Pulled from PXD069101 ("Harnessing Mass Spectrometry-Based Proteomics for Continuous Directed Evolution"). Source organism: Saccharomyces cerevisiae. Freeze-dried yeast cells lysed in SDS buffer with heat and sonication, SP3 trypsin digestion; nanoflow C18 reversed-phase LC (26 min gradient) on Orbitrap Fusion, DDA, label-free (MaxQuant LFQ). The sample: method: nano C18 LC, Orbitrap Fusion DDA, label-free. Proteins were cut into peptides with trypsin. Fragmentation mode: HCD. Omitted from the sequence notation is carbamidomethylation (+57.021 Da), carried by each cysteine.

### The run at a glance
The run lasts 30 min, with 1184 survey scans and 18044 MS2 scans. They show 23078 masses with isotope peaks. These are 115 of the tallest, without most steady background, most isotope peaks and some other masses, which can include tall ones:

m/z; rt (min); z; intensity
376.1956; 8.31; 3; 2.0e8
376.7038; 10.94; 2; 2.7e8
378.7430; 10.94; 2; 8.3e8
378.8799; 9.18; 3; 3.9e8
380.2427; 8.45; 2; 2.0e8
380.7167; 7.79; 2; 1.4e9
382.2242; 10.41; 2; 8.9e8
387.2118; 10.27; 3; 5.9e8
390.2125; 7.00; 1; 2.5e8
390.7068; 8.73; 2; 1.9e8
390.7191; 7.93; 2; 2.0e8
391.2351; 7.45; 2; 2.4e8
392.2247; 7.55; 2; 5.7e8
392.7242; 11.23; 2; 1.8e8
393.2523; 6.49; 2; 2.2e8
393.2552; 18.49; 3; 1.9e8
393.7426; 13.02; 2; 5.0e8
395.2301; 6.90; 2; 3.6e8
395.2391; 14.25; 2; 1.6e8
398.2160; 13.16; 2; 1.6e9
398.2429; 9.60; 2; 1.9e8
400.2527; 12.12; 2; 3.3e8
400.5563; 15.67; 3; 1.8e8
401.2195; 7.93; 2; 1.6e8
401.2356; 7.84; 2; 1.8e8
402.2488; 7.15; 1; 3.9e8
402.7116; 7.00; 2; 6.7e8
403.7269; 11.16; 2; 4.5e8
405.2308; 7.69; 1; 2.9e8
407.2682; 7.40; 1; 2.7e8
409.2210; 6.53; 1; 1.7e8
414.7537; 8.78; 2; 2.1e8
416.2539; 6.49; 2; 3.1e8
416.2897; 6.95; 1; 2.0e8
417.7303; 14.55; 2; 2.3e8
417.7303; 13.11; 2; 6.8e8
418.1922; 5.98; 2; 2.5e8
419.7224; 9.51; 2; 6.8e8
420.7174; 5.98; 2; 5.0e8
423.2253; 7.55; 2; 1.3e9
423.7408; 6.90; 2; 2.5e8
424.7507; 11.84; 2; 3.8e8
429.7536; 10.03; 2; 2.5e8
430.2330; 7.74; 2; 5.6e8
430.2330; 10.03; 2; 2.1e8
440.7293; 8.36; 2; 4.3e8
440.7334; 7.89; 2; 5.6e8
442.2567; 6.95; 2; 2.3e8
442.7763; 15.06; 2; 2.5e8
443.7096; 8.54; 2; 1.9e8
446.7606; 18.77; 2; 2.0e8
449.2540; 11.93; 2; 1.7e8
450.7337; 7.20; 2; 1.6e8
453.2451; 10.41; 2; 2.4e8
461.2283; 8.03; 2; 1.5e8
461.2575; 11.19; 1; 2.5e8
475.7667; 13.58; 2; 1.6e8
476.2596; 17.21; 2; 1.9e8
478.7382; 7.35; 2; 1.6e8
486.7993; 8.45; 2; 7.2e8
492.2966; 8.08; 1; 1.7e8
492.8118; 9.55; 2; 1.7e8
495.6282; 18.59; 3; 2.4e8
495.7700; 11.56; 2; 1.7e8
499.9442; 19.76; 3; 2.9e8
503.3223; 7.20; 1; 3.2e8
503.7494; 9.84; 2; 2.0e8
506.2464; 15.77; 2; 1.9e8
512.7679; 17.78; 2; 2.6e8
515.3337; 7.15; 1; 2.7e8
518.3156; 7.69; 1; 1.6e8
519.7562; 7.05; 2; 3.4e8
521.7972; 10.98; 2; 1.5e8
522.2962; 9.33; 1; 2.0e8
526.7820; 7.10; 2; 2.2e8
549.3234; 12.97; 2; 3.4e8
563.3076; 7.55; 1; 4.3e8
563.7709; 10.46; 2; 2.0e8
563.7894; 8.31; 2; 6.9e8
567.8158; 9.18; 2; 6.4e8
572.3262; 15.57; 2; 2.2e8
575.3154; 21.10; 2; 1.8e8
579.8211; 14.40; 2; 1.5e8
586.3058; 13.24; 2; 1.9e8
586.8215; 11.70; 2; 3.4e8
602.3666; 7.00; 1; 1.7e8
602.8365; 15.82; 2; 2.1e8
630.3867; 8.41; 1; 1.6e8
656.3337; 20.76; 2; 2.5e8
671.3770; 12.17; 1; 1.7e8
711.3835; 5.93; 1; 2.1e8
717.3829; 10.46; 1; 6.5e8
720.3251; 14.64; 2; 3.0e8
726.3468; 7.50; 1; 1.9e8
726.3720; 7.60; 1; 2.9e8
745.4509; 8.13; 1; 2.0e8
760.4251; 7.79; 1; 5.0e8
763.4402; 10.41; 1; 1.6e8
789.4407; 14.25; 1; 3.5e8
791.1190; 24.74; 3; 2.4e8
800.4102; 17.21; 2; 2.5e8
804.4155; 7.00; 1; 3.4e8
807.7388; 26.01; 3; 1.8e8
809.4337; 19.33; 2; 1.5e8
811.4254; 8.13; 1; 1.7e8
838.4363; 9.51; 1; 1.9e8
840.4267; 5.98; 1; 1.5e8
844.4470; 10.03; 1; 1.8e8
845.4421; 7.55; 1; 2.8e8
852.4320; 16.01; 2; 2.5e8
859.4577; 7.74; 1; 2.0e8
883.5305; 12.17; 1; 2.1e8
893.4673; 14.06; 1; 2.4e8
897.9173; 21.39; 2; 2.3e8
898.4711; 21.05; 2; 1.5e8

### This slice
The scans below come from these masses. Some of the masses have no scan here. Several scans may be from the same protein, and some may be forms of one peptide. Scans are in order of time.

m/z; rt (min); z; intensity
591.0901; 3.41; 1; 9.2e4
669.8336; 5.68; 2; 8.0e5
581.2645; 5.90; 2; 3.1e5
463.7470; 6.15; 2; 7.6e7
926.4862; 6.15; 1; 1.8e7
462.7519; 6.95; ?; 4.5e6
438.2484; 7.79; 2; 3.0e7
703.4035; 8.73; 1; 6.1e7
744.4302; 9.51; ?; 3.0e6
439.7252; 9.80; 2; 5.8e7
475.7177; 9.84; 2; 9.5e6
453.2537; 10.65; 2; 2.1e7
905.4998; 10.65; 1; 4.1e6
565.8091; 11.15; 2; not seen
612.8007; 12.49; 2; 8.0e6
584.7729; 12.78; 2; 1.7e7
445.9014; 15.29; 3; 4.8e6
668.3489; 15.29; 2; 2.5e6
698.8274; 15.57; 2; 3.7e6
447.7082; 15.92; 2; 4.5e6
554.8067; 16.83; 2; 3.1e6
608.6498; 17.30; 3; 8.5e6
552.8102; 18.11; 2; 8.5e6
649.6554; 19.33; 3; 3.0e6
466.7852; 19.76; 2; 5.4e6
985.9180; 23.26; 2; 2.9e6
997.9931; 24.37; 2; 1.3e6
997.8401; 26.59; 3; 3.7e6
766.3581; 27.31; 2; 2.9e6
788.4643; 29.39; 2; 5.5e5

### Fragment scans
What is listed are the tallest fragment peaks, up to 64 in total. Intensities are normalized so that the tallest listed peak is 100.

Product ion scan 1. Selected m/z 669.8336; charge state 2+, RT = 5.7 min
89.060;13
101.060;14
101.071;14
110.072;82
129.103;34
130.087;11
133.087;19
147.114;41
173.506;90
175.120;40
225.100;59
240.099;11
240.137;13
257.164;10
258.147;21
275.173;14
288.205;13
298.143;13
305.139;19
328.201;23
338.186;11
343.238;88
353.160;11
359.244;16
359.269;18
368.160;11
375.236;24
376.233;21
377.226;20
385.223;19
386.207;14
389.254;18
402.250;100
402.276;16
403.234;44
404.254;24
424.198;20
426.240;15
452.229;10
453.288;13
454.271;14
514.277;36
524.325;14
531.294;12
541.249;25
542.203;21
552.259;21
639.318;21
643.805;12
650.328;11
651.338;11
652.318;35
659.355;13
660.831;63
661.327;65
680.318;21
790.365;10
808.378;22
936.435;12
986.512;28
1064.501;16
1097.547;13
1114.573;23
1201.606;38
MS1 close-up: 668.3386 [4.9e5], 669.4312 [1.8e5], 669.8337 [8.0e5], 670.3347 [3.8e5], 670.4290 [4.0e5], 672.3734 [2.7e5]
Identified fragments: 101.071 = Imm-Q; 110.072 = Imm-H; 129.103 = y1-18; 130.087 = y1-17; 147.114 = y1; 225.100 = b2; 257.164 = y2-18; 258.147 = y2-17; 275.173 = y2; 353.160 = b3; 385.223 = y3-18; 386.207 = y3-17; 403.234 = y3; 424.198 = b4; 531.294 = y4; 552.259 = b5; 659.355 = y5; 660.831 = precursor-18(2+); 661.327 = precursor-17(2+); 680.318 = b6; 790.365 = b7-18; 808.378 = b7; 936.435 = b8; 986.512 = y8; 1064.501 = b9; 1097.547 = y9-17; 1114.573 = y9; 1201.606 = y10
Interpretation: HSQAQQQQQQK
Assignment confidence: high
Could also be: none in contention
Protein: Reticulon-like protein 1 (RTN1, Q04947)

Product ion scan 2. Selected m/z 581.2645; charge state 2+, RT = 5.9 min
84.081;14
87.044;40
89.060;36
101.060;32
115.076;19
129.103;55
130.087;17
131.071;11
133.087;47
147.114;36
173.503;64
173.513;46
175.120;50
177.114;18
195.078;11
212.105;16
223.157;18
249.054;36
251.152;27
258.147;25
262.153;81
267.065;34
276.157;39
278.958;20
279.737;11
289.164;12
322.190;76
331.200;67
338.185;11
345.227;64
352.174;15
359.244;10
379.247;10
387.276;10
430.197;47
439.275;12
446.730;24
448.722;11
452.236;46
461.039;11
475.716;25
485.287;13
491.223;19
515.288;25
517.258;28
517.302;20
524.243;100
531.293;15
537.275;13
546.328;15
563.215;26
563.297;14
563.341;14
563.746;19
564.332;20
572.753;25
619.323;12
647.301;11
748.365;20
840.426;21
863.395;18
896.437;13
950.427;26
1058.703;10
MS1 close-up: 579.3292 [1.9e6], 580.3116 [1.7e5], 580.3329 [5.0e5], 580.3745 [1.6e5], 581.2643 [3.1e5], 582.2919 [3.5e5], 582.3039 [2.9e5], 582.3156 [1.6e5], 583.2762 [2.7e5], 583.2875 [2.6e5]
Identified fragments: 84.081 = Imm-K-17; 175.120 = y1; 195.078 = b2-17; 212.105 = b2; 262.153 = y2; 475.716 = y8(2+); 491.223 = y4; 524.243 = y9(2+); 572.753 = precursor-17(2+); 619.323 = y5; 748.365 = y6; 863.395 = y7; 950.427 = y8
Interpretation: NPSDEKNDSR
Assignment confidence: high
Could also be: none in contention
Protein: Transposon Ty1-DR4 Gag-Pol polyprotein (TY1B-DR4, Q07793) (or a close relative)

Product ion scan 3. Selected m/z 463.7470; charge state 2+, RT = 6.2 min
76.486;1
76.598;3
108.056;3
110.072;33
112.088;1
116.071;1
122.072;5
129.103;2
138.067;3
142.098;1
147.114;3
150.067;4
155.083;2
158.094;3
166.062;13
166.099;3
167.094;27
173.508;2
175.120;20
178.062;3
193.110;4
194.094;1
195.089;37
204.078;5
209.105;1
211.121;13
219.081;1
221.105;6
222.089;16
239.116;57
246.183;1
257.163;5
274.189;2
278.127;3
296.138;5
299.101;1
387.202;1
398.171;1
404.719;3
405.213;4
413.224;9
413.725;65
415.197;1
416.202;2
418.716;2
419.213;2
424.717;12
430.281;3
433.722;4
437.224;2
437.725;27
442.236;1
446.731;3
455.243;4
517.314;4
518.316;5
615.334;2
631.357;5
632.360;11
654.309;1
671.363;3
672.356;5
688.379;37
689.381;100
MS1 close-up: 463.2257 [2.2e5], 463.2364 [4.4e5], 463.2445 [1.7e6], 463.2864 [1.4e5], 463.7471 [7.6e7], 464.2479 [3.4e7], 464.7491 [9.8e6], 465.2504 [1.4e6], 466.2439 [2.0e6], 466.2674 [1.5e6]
Identified fragments: 110.072 = Imm-H; 112.088 = Imm-R-17; 158.094 = y1-17; 175.120 = y1; 211.121 = a2; 221.105 = b2-18; 239.116 = b2; 257.163 = y2-17; 274.189 = y2; 278.127 = b3-18; 296.138 = b3; 413.224 = y8(2+); 430.281 = y4; 517.314 = y5; 631.357 = y6; 688.379 = y7
Interpretation: THGNSGVVR
Assignment confidence: high
Could also be: none in contention
Protein: Large ribosomal subunit protein eL33A (RPL33A, P05744) (or a close relative)

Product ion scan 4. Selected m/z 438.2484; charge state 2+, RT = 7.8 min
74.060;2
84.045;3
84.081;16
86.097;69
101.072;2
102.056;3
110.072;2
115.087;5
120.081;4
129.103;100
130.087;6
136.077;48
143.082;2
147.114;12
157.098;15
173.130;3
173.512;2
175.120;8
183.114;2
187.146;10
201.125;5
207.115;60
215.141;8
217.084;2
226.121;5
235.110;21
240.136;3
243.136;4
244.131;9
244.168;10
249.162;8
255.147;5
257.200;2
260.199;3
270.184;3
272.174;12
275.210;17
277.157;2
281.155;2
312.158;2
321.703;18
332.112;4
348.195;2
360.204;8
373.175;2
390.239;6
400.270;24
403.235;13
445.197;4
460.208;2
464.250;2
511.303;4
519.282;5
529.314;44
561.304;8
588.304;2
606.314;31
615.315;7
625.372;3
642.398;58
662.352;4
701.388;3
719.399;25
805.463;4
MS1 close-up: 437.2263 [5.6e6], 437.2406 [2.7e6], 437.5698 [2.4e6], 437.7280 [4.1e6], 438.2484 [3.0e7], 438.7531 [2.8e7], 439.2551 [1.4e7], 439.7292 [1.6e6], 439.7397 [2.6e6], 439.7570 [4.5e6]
Identified fragments: 84.045 = Imm-E-18; 84.081 = Imm-K-17; 86.097 = Imm-L/I; 102.056 = Imm-E; 129.103 = a2; 130.087 = y1-17; 147.114 = y1; 157.098 = b2; 257.200 = y2-18; 270.184 = b3; 275.210 = y2; 332.112 = int. SED; 360.204 = y6(2+); 373.175 = int. EDK; 390.239 = y3; 445.197 = int. LSED; 460.208 = int. SEDK; 519.282 = y4; 588.304 = y5-18; 606.314 = y5; 701.388 = y6-18; 719.399 = y6
Interpretation: GVLSEDKK
Assignment confidence: high
Could also be: none in contention
Protein: Small ribosomal subunit protein uS4A (RPS9A, O13516) (or a close relative)

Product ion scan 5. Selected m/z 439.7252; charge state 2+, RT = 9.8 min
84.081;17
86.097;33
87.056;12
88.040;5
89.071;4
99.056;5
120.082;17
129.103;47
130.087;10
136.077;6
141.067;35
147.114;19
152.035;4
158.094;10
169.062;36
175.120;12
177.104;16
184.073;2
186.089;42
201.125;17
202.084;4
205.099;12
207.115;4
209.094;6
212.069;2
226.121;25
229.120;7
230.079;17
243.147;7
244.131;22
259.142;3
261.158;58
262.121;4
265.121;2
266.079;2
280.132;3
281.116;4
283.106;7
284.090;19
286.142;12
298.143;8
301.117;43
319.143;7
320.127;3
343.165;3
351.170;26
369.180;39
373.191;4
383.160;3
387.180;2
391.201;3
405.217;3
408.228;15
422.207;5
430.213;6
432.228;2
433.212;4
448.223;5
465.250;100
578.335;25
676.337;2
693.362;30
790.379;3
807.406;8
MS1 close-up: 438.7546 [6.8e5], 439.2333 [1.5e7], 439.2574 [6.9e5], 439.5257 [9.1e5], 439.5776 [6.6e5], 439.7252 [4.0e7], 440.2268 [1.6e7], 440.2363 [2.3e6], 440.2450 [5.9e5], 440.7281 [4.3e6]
Identified fragments: 84.081 = Imm-K-17; 86.097 = Imm-L/I; 87.056 = Imm-N; 88.040 = Imm-D; 120.082 = Imm-F; 129.103 = y1-18; 130.087 = y1-17; 147.114 = y1; 158.094 = a2; 169.062 = b2-17; 177.104 = int. GF-28; 186.089 = b2; 201.125 = int. DI-28; 202.084 = int. ND-28; 205.099 = int. GF; 229.120 = int. DI; 230.079 = int. ND; 243.147 = y2-18; 244.131 = y2-17; 261.158 = y2; 262.121 = int. FN; 283.106 = b3-18; 284.090 = b3-17; 286.142 = int. DIG; 301.117 = b3; 319.143 = int. GFN; 343.165 = int. NDI; 391.201 = y3-17; 408.228 = y3; 432.228 = int. IGFN; 433.212 = int. DIGF; 448.223 = y4-17; 465.250 = y4; 578.335 = y5; 676.337 = y6-17; 693.362 = y6; 790.379 = y7-17; 807.406 = y7
Interpretation: ANDIGFNK
Assignment confidence: high
Could also be: none in contention
Protein: Small ribosomal subunit protein uS14A (RPS29A, P41057)

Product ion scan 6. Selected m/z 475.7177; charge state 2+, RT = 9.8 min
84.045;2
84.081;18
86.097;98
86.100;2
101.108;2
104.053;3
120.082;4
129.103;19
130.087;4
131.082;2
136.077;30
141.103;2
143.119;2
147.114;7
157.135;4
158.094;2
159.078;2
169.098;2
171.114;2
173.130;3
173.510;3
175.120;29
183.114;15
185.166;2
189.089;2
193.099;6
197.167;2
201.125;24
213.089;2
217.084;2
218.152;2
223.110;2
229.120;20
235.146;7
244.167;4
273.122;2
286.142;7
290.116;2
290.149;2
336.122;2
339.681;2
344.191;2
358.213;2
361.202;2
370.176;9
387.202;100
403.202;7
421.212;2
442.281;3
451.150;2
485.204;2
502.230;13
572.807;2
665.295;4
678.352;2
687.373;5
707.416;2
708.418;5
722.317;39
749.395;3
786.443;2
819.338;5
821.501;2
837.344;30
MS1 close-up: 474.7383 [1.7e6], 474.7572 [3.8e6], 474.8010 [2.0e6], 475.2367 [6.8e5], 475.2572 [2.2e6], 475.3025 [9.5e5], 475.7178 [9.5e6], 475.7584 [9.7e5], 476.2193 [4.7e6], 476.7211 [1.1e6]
Identified fragments: 86.097 = Imm-L/I; 136.077 = Imm-Y; 158.094 = y1-17; 175.120 = y1; 201.125 = a2; 213.089 = int. DP; 229.120 = b2; 273.122 = y2-17; 286.142 = b3; 290.149 = y2; 336.122 = int. DGY; 370.176 = y3-17; 387.202 = y3; 451.150 = int. DGYD; 485.204 = y4-17; 502.230 = y4; 665.295 = y5; 722.317 = y6; 819.338 = y7-18; 837.344 = y7
Interpretation: LDGYDPDR
Assignment confidence: high
Could also be: none in contention
Protein: Serine--tRNA ligase, cytoplasmic (SES1, P07284)

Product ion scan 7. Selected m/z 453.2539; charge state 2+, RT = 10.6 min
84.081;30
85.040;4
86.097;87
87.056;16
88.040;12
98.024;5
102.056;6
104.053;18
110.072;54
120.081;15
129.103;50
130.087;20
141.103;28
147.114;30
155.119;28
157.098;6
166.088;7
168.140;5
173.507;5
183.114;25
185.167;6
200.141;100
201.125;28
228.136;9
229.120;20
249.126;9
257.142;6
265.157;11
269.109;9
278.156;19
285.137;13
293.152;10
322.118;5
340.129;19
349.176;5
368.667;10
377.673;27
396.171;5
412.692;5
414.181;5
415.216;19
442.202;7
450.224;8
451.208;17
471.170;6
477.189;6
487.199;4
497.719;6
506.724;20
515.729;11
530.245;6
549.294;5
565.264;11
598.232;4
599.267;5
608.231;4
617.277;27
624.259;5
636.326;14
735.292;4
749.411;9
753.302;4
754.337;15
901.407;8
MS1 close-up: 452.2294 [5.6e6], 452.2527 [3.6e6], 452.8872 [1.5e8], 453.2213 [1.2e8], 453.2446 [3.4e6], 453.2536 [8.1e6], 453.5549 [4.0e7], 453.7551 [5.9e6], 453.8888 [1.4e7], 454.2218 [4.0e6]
Identified fragments: 84.081 = Imm-K-17; 86.097 = Imm-L/I; 88.040 = Imm-D; 129.103 = a2; 130.087 = y1-17; 147.114 = y1; 157.098 = b2; 349.176 = y3; 450.224 = y4; 549.294 = y5; 636.326 = y6; 749.411 = y7
Interpretation: GVLSVTSDK
Assignment confidence: high
Could also be: none in contention
Protein: Protein YGP1 (YGP1, P38616)

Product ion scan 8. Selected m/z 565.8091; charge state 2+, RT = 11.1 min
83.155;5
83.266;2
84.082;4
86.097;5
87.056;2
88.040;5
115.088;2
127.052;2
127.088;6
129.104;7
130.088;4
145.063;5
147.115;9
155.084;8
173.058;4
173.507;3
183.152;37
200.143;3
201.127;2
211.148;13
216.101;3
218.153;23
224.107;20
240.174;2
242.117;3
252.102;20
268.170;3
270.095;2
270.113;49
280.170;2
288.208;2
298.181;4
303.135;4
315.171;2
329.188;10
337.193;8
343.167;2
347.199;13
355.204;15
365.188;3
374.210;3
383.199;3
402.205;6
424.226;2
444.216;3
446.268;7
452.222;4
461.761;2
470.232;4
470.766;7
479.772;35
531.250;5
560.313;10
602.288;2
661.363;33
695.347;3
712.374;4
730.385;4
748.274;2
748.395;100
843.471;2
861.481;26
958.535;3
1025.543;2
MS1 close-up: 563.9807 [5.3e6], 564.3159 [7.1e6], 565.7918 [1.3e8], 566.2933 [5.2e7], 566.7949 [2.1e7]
Identified fragments: none made
Interpretation: unidentified

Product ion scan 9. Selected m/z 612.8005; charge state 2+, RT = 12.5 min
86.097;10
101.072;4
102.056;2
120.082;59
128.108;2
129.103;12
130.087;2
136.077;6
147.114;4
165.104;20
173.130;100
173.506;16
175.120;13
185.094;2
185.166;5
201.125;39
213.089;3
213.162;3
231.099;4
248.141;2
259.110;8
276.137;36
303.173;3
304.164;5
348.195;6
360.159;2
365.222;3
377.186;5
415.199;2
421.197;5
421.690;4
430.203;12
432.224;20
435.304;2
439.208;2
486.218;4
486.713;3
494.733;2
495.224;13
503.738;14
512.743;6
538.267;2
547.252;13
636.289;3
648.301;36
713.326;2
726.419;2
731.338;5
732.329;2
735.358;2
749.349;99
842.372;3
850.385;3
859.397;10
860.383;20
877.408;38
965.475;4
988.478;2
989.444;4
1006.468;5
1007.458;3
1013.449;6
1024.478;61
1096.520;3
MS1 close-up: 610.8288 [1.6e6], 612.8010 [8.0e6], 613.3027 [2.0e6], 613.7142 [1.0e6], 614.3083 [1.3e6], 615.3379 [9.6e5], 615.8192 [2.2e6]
Identified fragments: 86.097 = Imm-L/I; 101.072 = Imm-Q; 102.056 = Imm-E; 120.082 = Imm-F; 173.130 = a2; 175.120 = y1; 201.125 = b2; 248.141 = int. FQ-28; 276.137 = int. FQ; 304.164 = y2; 348.195 = b3; 377.186 = int. FQT; 415.199 = y3-17; 430.203 = y7-18(2+); 432.224 = y3; 439.208 = y7(2+); 503.738 = y8-18(2+); 512.743 = y8(2+); 547.252 = y4; 648.301 = y5; 731.338 = y6-18; 732.329 = y6-17; 749.349 = y6; 859.397 = y7-18; 860.383 = y7-17; 877.408 = y7; 1006.468 = y8-18; 1007.458 = y8-17; 1024.478 = y8
Interpretation: SIFQTTDQER
Assignment confidence: high
Could also be: none in contention
Protein: Phosphoacetylglucosamine mutase (PCM1, P38628)

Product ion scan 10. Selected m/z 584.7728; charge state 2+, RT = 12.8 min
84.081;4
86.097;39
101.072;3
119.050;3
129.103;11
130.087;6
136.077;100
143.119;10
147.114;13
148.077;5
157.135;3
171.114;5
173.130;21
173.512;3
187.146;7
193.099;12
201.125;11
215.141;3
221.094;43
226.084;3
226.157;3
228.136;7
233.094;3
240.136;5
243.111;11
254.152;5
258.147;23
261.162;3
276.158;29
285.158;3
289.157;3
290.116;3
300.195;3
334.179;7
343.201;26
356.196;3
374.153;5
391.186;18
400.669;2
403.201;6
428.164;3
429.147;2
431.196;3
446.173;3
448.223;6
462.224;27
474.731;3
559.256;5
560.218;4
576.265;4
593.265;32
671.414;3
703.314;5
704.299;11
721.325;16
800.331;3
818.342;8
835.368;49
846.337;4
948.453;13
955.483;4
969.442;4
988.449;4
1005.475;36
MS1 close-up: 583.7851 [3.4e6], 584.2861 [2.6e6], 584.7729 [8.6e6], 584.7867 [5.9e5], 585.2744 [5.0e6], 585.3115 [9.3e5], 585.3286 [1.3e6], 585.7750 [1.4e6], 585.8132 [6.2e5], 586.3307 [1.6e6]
Identified fragments: 84.081 = Imm-K-17; 86.097 = Imm-L/I; 101.072 = Imm-Q; 129.103 = y1-18; 130.087 = y1-17; 136.077 = Imm-Y; 143.119 = int. GL-28; 147.114 = y1; 171.114 = int. GL; 193.099 = a2; 221.094 = b2; 228.136 = int. LN; 243.111 = int. NQ; 258.147 = y2-18; 276.158 = y2; 285.158 = int. GLN; 334.179 = b3; 356.196 = int. LNQ; 374.153 = int. NQM; 391.186 = y3; 431.196 = b4-17; 446.173 = int. QMAD; 448.223 = b4; 462.224 = y4; 474.731 = y8(2+); 559.256 = b5-17; 576.265 = precursor-17(2+); 593.265 = y5; 703.314 = y6-18; 704.299 = y6-17; 721.325 = y6; 818.342 = y7-17; 835.368 = y7; 948.453 = y8; 988.449 = y9-17; 1005.475 = y9
Interpretation: YGLNQMADEK
Assignment confidence: high
Could also be: none in contention
Protein: Plasma membrane ATPase 1 (PMA1, P05030)

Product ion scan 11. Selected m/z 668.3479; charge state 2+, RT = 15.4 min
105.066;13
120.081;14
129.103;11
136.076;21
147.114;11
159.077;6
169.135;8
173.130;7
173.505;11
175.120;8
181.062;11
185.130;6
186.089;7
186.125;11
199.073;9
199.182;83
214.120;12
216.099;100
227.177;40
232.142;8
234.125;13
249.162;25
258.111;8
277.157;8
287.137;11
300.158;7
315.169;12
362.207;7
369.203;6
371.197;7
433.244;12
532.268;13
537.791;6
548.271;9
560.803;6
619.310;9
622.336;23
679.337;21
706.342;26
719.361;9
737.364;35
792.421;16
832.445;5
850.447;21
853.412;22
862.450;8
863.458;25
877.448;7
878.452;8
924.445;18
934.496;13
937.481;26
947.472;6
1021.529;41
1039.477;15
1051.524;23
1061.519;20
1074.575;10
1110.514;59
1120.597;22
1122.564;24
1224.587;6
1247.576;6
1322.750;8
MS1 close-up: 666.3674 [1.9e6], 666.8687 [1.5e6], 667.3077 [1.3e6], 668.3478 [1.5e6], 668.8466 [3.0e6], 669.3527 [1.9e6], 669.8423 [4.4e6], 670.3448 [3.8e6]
Identified fragments: 120.081 = Imm-F; 136.076 = Imm-Y; 175.120 = y1; 199.073 = b2-17; 216.099 = b2; 232.142 = y2; 315.169 = b3; 369.203 = y3; 532.268 = y4; 560.803 = y10(2+); 679.337 = y5; 792.421 = y6; 863.458 = y7; 934.496 = y8; 1021.529 = y9; 1120.597 = y10
Interpretation: SQVSAALFYHGR
Assignment confidence: high
Could also be: none in contention
Protein: Sulfite reductase [NADPH] flavoprotein component (MET10, P39692)

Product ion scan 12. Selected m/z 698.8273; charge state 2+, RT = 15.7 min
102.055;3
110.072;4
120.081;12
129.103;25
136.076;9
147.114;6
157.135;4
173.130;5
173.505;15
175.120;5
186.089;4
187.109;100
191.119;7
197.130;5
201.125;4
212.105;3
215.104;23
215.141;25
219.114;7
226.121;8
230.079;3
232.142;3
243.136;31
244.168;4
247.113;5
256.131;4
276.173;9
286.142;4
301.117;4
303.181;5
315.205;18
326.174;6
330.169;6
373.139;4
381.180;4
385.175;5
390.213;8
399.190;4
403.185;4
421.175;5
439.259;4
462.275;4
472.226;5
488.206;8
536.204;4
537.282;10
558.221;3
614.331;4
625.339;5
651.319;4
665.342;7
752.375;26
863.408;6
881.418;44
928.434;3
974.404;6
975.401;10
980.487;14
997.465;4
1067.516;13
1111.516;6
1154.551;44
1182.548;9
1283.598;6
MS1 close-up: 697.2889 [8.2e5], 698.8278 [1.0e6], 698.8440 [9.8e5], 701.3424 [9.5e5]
Identified fragments: 102.055 = Imm-E; 120.081 = Imm-F; 136.076 = Imm-Y; 187.109 = y2; 215.104 = b2; 286.142 = b3; 301.117 = int. AND; 315.205 = y3; 373.139 = int. DQE; 421.175 = int. QEY; 462.275 = y4; 536.204 = int. DQEY; 625.339 = y5; 997.465 = y8; 1111.516 = y9; 1182.548 = y10
Interpretation: DVANDQEYFKPA
Assignment confidence: high
Could also be: none in contention
Protein: Diphthine methyl ester synthase (DPH5, P32469)

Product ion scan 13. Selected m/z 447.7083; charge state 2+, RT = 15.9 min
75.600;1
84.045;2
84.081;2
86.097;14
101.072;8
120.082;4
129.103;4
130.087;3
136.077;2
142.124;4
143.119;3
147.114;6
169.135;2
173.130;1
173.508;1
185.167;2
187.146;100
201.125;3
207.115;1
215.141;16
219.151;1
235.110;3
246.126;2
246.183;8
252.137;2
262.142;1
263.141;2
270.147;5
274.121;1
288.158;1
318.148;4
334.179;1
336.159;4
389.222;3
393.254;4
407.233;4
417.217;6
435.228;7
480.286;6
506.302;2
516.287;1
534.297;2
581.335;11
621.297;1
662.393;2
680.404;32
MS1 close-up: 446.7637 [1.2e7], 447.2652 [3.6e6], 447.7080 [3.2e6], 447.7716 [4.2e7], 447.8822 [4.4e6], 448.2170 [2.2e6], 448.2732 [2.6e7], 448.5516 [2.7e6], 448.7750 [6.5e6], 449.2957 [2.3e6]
Identified fragments: 84.081 = Imm-K-17; 86.097 = Imm-L/I; 129.103 = y1-18; 130.087 = y1-17; 147.114 = y1; 246.126 = a2; 262.142 = y2; 274.121 = b2; 621.297 = y5
Interpretation: SWLMDDK
Assignment confidence: fairly high
Could also be: none in contention
Protein: Eukaryotic translation initiation factor 3 subunit B (PRT1, P06103)

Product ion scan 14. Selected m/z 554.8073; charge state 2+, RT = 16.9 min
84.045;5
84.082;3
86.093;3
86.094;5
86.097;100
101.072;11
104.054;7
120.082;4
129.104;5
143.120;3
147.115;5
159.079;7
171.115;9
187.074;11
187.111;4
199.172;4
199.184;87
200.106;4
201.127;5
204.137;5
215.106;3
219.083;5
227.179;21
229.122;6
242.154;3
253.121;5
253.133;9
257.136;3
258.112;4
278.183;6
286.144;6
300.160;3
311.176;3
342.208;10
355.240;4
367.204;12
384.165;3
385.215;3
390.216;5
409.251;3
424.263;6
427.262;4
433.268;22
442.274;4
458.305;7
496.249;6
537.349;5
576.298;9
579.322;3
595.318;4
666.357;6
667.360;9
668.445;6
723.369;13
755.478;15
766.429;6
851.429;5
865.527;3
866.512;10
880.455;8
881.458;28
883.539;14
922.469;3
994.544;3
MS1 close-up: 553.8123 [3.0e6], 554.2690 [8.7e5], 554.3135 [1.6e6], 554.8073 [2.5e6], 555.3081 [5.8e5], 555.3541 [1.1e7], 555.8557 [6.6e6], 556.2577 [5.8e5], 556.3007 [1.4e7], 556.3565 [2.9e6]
Identified fragments: none made
Interpretation: none found

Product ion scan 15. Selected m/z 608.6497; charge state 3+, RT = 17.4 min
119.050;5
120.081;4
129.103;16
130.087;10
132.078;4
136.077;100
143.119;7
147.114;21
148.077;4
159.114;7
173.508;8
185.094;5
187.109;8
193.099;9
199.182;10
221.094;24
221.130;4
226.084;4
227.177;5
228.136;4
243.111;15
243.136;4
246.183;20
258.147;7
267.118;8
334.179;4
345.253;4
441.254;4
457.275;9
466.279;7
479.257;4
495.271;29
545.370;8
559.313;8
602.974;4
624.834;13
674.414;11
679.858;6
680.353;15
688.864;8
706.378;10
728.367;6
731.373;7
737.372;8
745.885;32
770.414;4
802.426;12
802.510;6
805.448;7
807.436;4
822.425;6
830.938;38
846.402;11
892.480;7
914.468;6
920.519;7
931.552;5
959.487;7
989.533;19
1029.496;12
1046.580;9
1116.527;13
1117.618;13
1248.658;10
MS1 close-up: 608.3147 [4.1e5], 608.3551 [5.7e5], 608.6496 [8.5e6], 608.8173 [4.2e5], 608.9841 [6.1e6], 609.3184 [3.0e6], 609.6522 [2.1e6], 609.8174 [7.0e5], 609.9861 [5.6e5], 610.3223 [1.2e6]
Relative to scan 10, the neutral mass is about 655.40 Da heavier. The peaks in common include scan 10's b2, b3 and y1. Moved by the same mass, divided by the ion's charge: that scan's y2 to 931.552 (y8 here), y3 to 1046.580 (y9 here), y4 to 1117.618 (y10 here), y5 to 1248.658 (y11 here), y8(2+) to 802.426 (y14(2+) here).
Identified fragments: 129.103 = y1-18; 130.087 = y1-17; 136.077 = Imm-Y; 147.114 = y1; 193.099 = a2; 221.094 = b2; 228.136 = int. LN; 243.111 = int. NQ; 246.183 = y2; 258.147 = int. EK; 334.179 = b3; 345.253 = y3; 457.275 = y8-18(2+); 466.279 = y8(2+); 545.370 = y5; 559.313 = y10(2+); 602.974 = precursor-17(3+); 624.834 = y11(2+); 674.414 = y6; 679.858 = y12-18(2+); 680.353 = y12-17(2+); 688.864 = y12(2+); 737.372 = y13-17(2+); 745.885 = y13(2+); 802.426 = y14(2+); 802.510 = y7; 822.425 = y15-17(2+); 830.938 = y15(2+); 931.552 = y8; 1046.580 = y9; 1117.618 = y10; 1248.658 = y11
Interpretation: YGLNQMADEKESLVVK
Assignment confidence: high
Could also be: none in contention
Protein: Plasma membrane ATPase 1 (PMA1, P05030)

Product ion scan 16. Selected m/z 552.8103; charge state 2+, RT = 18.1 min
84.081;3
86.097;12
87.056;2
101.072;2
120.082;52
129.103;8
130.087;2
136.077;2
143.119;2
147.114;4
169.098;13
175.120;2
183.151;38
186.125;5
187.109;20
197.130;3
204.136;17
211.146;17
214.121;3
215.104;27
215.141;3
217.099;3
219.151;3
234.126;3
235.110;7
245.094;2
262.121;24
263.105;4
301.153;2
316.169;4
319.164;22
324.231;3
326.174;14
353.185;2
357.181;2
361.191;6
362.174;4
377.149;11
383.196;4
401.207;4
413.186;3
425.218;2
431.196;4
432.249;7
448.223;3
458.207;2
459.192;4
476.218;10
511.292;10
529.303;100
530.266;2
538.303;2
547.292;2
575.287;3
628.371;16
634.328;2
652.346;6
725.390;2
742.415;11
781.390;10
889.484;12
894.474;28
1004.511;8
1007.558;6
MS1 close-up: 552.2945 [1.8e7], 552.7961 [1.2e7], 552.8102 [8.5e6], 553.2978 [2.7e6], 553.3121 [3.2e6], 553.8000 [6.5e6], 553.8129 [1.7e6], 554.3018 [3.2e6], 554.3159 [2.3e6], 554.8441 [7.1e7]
Identified fragments: 86.097 = Imm-L/I; 87.056 = Imm-N; 136.077 = Imm-Y; 175.120 = y1; 183.151 = a2; 211.146 = b2; 324.231 = b3; 357.181 = int. LEN; 425.218 = y3; 538.303 = y4; 652.346 = y5; 781.390 = y6; 894.474 = y7; 1007.558 = y8
Interpretation: PILENLYSR
Assignment confidence: high
Could also be: none in contention
Protein: Trehalose synthase complex regulatory subunit TSL1 (TSL1, P38427)

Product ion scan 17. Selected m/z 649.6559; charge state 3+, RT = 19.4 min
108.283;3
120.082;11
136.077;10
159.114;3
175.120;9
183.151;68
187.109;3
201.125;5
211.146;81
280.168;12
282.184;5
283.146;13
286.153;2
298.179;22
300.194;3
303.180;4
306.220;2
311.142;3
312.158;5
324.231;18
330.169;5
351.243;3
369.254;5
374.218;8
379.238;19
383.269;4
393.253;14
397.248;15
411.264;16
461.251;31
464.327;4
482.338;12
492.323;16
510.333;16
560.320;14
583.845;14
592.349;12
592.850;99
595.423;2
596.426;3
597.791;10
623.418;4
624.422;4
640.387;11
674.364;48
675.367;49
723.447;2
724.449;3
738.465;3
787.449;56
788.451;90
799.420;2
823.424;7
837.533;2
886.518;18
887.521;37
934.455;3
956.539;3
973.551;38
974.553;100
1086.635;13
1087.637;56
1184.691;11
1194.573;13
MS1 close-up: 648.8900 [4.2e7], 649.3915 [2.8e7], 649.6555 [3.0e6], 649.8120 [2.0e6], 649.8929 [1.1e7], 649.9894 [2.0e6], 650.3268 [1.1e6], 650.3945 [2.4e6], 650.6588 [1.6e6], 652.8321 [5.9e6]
Identified fragments: 120.082 = Imm-F; 136.077 = Imm-Y; 283.146 = a2; 311.142 = b2; 597.791 = y10(2+); 934.455 = y8; 1194.573 = y10
Interpretation: FYESLIPYASNEEEKK
Assignment confidence: low
Could also be: none in contention
Protein: Sulfite reductase [NADPH] flavoprotein component (MET10, P39692), if the peptide is right

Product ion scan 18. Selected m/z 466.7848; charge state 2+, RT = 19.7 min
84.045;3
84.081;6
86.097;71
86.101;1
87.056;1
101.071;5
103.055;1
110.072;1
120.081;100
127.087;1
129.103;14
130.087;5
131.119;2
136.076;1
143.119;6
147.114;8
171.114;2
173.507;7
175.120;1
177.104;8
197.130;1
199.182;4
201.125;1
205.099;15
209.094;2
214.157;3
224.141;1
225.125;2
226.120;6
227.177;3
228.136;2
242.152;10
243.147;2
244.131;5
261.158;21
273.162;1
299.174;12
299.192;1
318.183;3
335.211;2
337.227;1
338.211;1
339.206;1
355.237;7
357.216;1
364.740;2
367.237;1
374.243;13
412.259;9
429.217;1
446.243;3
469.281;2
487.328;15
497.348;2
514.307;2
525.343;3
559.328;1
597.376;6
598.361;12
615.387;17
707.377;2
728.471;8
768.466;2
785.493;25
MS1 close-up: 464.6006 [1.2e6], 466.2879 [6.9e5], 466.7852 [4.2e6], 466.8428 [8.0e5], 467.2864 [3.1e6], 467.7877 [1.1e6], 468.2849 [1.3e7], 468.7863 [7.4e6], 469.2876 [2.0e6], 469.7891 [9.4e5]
Identified fragments: 84.045 = Imm-Q-17; 84.081 = Imm-K-17; 86.097 = Imm-L/I; 87.056 = Imm-N; 101.071 = Imm-Q; 120.081 = Imm-F; 129.103 = y1-18; 130.087 = y1-17; 143.119 = int. GI-28; 147.114 = y1; 171.114 = int. GI; 177.104 = a2; 199.182 = int. LL-28; 205.099 = b2; 214.157 = int. IQ-28; 227.177 = int. LL; 228.136 = int. LN; 242.152 = int. IQ; 243.147 = y2-18; 244.131 = y2-17; 261.158 = y2; 299.174 = int. GIQ; 318.183 = b3; 355.237 = int. IQL; 357.216 = y3-17; 364.740 = y6(2+); 374.243 = y3; 412.259 = int. GIQL; 429.217 = b4-17; 446.243 = b4; 469.281 = int. QLLN; 487.328 = y4; 559.328 = b5; 598.361 = y5-17; 615.387 = y5; 728.471 = y6; 768.466 = y7-17; 785.493 = y7
Interpretation: FGIQLLNK
Assignment confidence: high
Could also be: none in contention
Protein: Clustered mitochondria protein 1 (CLU1, Q03690)

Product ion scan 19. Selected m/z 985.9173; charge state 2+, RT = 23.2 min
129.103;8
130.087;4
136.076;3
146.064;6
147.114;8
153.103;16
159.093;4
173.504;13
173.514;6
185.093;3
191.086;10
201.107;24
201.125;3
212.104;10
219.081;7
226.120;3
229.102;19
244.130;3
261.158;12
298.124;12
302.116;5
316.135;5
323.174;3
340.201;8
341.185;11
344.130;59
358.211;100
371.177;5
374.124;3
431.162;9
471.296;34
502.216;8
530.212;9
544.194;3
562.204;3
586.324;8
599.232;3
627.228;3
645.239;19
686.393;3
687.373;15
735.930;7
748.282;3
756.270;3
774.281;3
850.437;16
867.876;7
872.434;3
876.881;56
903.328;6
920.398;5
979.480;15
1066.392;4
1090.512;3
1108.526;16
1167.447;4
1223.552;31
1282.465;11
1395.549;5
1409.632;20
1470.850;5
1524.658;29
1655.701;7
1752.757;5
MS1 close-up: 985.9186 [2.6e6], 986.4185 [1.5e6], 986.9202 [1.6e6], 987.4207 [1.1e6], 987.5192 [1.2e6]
Identified fragments: 129.103 = y1-18; 130.087 = y1-17; 136.076 = Imm-Y; 147.114 = y1; 159.093 = Imm-W; 185.093 = int. SP; 191.086 = a2; 201.107 = int. PM-28; 212.104 = int. PN; 219.081 = b2; 229.102 = int. PM; 244.130 = y2-17; 261.158 = y2; 298.124 = b3-18; 302.116 = int. DW; 316.135 = b3; 340.201 = y3-18; 341.185 = y3-17; 344.130 = int. PMD; 358.211 = y3; 374.124 = int. DEE; 431.162 = int. WDE; 471.296 = y4; 530.212 = int. PMDW; 544.194 = b5-18; 562.204 = b5; 586.324 = y5; 645.239 = int. PMDWD; 687.373 = y6; 748.282 = b6; 774.281 = int. PMDWDE; 850.437 = y7; 867.876 = y14-18(2+); 876.881 = y14(2+); 920.398 = y15(2+); 979.480 = y8; 1090.512 = y9-18; 1108.526 = y9; 1223.552 = y10; 1409.632 = y11; 1524.658 = y12; 1655.701 = y13; 1752.757 = y14
Interpretation: MSPMDWDEEYTDLPNK
Assignment confidence: high
Could also be: none in contention
Protein: Phosphoacetylglucosamine mutase (PCM1, P38628)

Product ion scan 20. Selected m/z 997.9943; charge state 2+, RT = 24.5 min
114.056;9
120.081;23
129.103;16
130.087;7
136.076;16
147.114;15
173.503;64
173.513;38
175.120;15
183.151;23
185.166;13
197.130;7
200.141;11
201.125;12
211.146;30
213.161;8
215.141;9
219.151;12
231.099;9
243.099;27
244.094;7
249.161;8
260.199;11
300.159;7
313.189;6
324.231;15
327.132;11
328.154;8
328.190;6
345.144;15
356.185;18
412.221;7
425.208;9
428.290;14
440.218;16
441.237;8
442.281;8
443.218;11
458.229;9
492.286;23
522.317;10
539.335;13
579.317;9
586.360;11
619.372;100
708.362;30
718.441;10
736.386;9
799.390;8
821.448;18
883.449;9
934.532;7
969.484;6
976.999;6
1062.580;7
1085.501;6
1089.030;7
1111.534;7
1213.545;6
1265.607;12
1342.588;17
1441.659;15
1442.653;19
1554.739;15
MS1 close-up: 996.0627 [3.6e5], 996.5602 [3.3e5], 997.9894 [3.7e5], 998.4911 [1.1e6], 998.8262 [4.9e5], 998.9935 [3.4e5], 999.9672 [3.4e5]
Identified fragments: 120.081 = Imm-F; 129.103 = y1-18; 130.087 = y1-17; 147.114 = y1; 231.099 = b2; 300.159 = a3; 324.231 = int. PII; 328.154 = b3; 441.237 = b4; 492.286 = y4; 579.317 = y5; 1213.545 = y10; 1342.588 = y11; 1441.659 = y12; 1442.653 = y12 iso1; 1554.739 = y13
Interpretation: TEPIIVEEDNEFSPFTK
Assignment confidence: high
Could also be: none in contention
Protein: Eukaryotic translation initiation factor 3 subunit B (PRT1, P06103)

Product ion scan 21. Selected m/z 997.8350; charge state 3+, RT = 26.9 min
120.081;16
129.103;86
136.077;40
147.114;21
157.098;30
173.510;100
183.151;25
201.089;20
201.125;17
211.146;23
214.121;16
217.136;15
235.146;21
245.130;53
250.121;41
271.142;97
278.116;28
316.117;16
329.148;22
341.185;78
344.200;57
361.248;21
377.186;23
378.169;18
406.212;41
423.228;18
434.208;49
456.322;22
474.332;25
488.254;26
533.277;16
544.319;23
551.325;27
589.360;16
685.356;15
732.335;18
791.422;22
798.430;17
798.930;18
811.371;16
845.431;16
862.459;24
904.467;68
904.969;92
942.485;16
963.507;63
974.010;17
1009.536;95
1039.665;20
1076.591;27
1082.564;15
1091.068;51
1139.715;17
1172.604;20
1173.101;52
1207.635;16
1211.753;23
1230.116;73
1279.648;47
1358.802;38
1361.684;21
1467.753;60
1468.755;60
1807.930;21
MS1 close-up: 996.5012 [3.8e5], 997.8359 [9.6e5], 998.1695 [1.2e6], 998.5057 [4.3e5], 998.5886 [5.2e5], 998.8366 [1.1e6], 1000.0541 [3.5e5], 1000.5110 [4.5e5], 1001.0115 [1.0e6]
Identified fragments: 129.103 = a2; 136.077 = Imm-Y; 147.114 = y1; 157.098 = b2; 183.151 = int. PL-28; 211.146 = int. PL; 214.121 = int. VN; 250.121 = int. NY-28; 271.142 = b3; 278.116 = int. NY; 341.185 = int. PDK; 361.248 = y3; 377.186 = int. VNY; 378.169 = int. YVD; 406.212 = a4; 423.228 = int. PLPD; 434.208 = b4; 456.322 = y4-18; 474.332 = y4; 533.277 = b5; 551.325 = int. PLPDK; 589.360 = y5; 791.422 = y7; 798.430 = y14(2+); 798.930 = y14(2+) iso1; 811.371 = b7; 845.431 = y8-17; 862.459 = y8; 904.467 = y16(2+); 904.969 = y16(2+) iso1; 963.507 = y9; 1009.536 = y18(2+); 1076.591 = y10; 1082.564 = y19-17(2+); 1091.068 = y19(2+); 1172.604 = y20(2+); 1173.101 = y20(2+) iso1; 1207.635 = y11; 1230.116 = y21(2+); 1279.648 = y22(2+); 1467.753 = y13; 1468.755 = y13 iso1; 1807.930 = y16
Interpretation: GVNYVDYYPLPDKPYMITASDDLTIK
Assignment confidence: high
Could also be: none in contention
Protein: Coatomer subunit beta' (SEC27, P41811)

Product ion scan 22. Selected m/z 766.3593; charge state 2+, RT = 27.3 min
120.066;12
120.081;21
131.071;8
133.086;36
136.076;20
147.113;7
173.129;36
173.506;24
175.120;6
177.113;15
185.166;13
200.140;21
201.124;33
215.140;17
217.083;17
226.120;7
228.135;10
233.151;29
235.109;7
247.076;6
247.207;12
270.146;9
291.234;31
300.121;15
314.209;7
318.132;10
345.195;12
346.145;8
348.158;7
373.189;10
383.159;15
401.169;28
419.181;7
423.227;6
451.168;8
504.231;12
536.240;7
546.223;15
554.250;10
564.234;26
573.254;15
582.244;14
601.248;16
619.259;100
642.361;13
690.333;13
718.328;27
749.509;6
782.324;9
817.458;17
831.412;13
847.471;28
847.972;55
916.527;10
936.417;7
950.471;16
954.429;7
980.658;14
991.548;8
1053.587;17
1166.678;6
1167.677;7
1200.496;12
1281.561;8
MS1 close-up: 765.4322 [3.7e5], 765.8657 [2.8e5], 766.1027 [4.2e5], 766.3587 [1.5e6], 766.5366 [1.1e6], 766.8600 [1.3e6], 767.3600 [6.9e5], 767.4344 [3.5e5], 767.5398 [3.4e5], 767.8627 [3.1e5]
Identified fragments: 120.066 = y1; 120.081 = Imm-F; 136.076 = Imm-Y; 215.140 = y2-18; 217.083 = b2; 226.120 = int. PAG; 233.151 = y2; 300.121 = b3-18; 314.209 = y3-18; 318.132 = b3; 346.145 = int. MDV; 373.189 = int. PAGF; 401.169 = b4-18; 419.181 = b4; 451.168 = int. GFMD; 504.231 = int. PAGFM; 554.250 = a5; 564.234 = b5-18; 582.244 = b5; 619.259 = int. PAGFMD; 936.417 = b9-18; 950.471 = y9; 954.429 = b9; 1200.496 = b11; 1281.561 = b12-18
Interpretation: TDTTYPAGFMDVIT
Assignment confidence: high
Could also be: none in contention
Protein: Small ribosomal subunit protein eS4B (RPS4B, P0CX36)

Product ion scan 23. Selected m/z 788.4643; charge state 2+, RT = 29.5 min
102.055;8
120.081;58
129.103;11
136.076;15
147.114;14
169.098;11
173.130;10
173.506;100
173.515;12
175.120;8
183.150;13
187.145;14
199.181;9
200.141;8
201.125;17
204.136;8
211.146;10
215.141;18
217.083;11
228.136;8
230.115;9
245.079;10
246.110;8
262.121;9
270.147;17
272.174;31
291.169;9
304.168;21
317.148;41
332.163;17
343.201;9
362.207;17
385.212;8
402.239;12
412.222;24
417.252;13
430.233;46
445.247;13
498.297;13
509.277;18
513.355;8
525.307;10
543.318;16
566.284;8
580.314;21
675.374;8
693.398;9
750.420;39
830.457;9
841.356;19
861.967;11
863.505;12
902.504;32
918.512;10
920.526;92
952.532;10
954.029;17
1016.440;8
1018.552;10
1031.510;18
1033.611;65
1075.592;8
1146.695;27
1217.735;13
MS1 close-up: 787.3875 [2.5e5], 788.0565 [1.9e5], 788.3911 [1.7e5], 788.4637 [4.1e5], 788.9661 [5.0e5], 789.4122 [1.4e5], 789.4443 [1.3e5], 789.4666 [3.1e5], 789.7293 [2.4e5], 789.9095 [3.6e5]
Identified fragments: 120.081 = Imm-F; 129.103 = y1-18; 147.114 = y1; 173.130 = a2; 201.125 = b2; 228.136 = int. GLG; 230.115 = int. SAA; 246.110 = int. SSA; 270.147 = b3-18; 291.169 = y3; 317.148 = int. SSAA; 343.201 = int. SAAI; 362.207 = y4; 402.239 = a5; 412.222 = b5-18; 430.233 = b5; 509.277 = y5; 525.307 = b6-18; 543.318 = b6; 580.314 = y6; 693.398 = y7; 750.420 = y8; 863.505 = y9; 920.526 = y10; 1033.611 = y11; 1146.695 = y12; 1217.735 = y13
Interpretation: ISSAAILGLGIAFAGSK
Assignment confidence: high
Could also be: none in contention
Protein: 26S proteasome regulatory subunit RPN1 (RPN1, P38764)

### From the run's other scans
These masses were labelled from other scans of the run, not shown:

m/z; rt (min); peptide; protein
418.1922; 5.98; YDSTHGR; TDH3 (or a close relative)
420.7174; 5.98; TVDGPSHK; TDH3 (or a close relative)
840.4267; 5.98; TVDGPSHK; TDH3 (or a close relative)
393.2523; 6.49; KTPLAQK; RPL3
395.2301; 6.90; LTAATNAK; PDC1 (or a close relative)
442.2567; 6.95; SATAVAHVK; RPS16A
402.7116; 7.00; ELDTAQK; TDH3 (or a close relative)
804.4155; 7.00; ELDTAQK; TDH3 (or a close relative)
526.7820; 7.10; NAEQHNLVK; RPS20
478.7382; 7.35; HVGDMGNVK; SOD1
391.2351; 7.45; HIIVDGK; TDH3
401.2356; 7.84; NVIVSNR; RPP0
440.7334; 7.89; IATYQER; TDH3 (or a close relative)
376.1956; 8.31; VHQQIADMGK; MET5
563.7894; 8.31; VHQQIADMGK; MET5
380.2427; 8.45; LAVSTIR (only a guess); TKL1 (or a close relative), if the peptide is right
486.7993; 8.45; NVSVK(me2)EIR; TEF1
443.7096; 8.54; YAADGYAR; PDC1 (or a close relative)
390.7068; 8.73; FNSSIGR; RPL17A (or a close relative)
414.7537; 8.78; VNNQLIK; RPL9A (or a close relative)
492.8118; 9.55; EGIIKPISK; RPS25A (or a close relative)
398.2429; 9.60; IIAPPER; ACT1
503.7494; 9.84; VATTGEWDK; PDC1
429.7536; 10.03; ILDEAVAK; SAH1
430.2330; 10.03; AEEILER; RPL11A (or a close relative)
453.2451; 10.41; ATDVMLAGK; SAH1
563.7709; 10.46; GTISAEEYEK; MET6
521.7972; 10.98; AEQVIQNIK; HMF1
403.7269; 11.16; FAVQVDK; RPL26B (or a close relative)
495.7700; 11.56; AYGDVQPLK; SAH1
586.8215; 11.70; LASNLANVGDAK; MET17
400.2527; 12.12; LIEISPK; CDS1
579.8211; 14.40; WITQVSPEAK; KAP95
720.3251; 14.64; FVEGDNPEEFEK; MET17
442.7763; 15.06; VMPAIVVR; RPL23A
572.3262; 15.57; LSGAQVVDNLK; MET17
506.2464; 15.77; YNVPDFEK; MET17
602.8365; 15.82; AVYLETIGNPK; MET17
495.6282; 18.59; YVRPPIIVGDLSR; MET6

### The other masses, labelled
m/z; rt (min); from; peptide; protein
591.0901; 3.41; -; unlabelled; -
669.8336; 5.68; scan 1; HSQAQQQQQQK; RTN1
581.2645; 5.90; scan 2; NPSDEKNDSR; TY1B-DR4 (or a close relative)
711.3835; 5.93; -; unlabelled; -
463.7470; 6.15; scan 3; THGNSGVVR; RPL33A (or a close relative)
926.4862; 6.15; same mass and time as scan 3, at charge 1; THGNSGVVR; RPL33A (or a close relative)
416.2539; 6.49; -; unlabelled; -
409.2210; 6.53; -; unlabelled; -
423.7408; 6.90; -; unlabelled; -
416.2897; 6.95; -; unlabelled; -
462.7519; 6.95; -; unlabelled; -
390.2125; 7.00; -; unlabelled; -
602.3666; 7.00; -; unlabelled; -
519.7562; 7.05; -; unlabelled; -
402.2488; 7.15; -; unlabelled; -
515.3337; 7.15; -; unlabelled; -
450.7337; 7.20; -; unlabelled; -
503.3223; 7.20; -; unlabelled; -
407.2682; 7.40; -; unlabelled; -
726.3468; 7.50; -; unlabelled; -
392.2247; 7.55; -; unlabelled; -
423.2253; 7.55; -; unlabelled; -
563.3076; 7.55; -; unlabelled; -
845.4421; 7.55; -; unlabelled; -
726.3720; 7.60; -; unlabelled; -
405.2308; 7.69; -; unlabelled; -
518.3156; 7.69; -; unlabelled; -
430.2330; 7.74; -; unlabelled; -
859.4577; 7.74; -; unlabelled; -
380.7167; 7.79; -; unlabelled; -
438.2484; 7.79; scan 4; GVLSEDKK; RPS9A (or a close relative)
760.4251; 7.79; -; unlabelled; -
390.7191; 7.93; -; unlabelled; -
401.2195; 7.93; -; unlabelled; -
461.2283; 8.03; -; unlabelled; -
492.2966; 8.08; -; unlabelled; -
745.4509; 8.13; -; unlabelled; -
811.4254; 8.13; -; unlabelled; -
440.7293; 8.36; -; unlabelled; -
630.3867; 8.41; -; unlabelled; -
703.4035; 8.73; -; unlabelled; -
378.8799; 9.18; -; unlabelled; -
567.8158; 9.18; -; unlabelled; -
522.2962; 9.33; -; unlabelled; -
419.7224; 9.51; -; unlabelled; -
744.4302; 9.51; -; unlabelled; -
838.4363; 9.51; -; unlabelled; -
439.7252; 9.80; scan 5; ANDIGFNK; RPS29A
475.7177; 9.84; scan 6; LDGYDPDR; SES1
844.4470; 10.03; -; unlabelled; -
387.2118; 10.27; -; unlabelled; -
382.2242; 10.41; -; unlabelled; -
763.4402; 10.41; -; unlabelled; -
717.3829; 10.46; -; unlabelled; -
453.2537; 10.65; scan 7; GVLSVTSDK; YGP1
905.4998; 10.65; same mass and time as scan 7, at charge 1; GVLSVTSDK; YGP1
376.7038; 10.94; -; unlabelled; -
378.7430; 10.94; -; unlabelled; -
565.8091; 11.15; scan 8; unlabelled; -
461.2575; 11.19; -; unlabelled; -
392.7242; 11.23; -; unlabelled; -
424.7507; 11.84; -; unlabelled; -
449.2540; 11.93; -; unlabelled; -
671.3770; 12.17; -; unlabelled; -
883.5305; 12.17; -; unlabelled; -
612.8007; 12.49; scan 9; SIFQTTDQER; PCM1
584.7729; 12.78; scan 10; YGLNQMADEK; PMA1
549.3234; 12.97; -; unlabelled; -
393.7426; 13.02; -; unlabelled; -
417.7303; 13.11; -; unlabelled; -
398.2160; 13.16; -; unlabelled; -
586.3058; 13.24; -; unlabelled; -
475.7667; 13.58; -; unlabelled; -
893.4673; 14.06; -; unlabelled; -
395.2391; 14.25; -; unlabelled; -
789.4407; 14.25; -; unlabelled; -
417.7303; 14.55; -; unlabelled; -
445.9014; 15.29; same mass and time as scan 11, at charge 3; SQVSAALFYHGR; MET10
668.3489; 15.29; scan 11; SQVSAALFYHGR; MET10
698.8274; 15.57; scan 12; DVANDQEYFKPA; DPH5
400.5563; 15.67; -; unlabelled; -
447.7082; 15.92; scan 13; SWLMDDK; PRT1
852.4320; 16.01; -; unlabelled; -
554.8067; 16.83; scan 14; unlabelled; -
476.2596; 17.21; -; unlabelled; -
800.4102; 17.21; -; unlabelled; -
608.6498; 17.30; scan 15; YGLNQMADEKESLVVK; PMA1
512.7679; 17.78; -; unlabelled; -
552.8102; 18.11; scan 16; PILENLYSR; TSL1
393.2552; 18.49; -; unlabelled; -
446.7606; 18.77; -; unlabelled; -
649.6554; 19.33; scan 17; FYESLIPYASNEEEKK (uncertain); MET10, if the peptide is right
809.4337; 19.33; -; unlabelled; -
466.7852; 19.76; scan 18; FGIQLLNK; CLU1
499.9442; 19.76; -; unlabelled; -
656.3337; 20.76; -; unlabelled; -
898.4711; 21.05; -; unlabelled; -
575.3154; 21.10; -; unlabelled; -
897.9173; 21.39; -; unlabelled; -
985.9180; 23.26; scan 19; MSPMDWDEEYTDLPNK; PCM1
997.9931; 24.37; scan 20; TEPIIVEEDNEFSPFTK; PRT1
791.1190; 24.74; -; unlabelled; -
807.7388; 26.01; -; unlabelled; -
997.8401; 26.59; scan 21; GVNYVDYYPLPDKPYMITASDDLTIK; SEC27
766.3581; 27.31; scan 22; TDTTYPAGFMDVIT; RPS4B
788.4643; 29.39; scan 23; ISSAAILGLGIAFAGSK; RPN1

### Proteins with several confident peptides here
- Scans 9 and 19: 2 peptides of Phosphoacetylglucosamine mutase (PCM1, P38628). These scans cover residues 461-476 and 486-495 of its 557 residues.
- Scans 10 and 15: 2 peptides of Plasma membrane ATPase 1 (PMA1, P05030). These scans cover residues 100-115 of its 918 residues.
- Scans 13 and 20: 2 peptides of Eukaryotic translation initiation factor 3 subunit B (PRT1, P06103). These scans cover residues 191-197 and 289-305 of its 763 residues.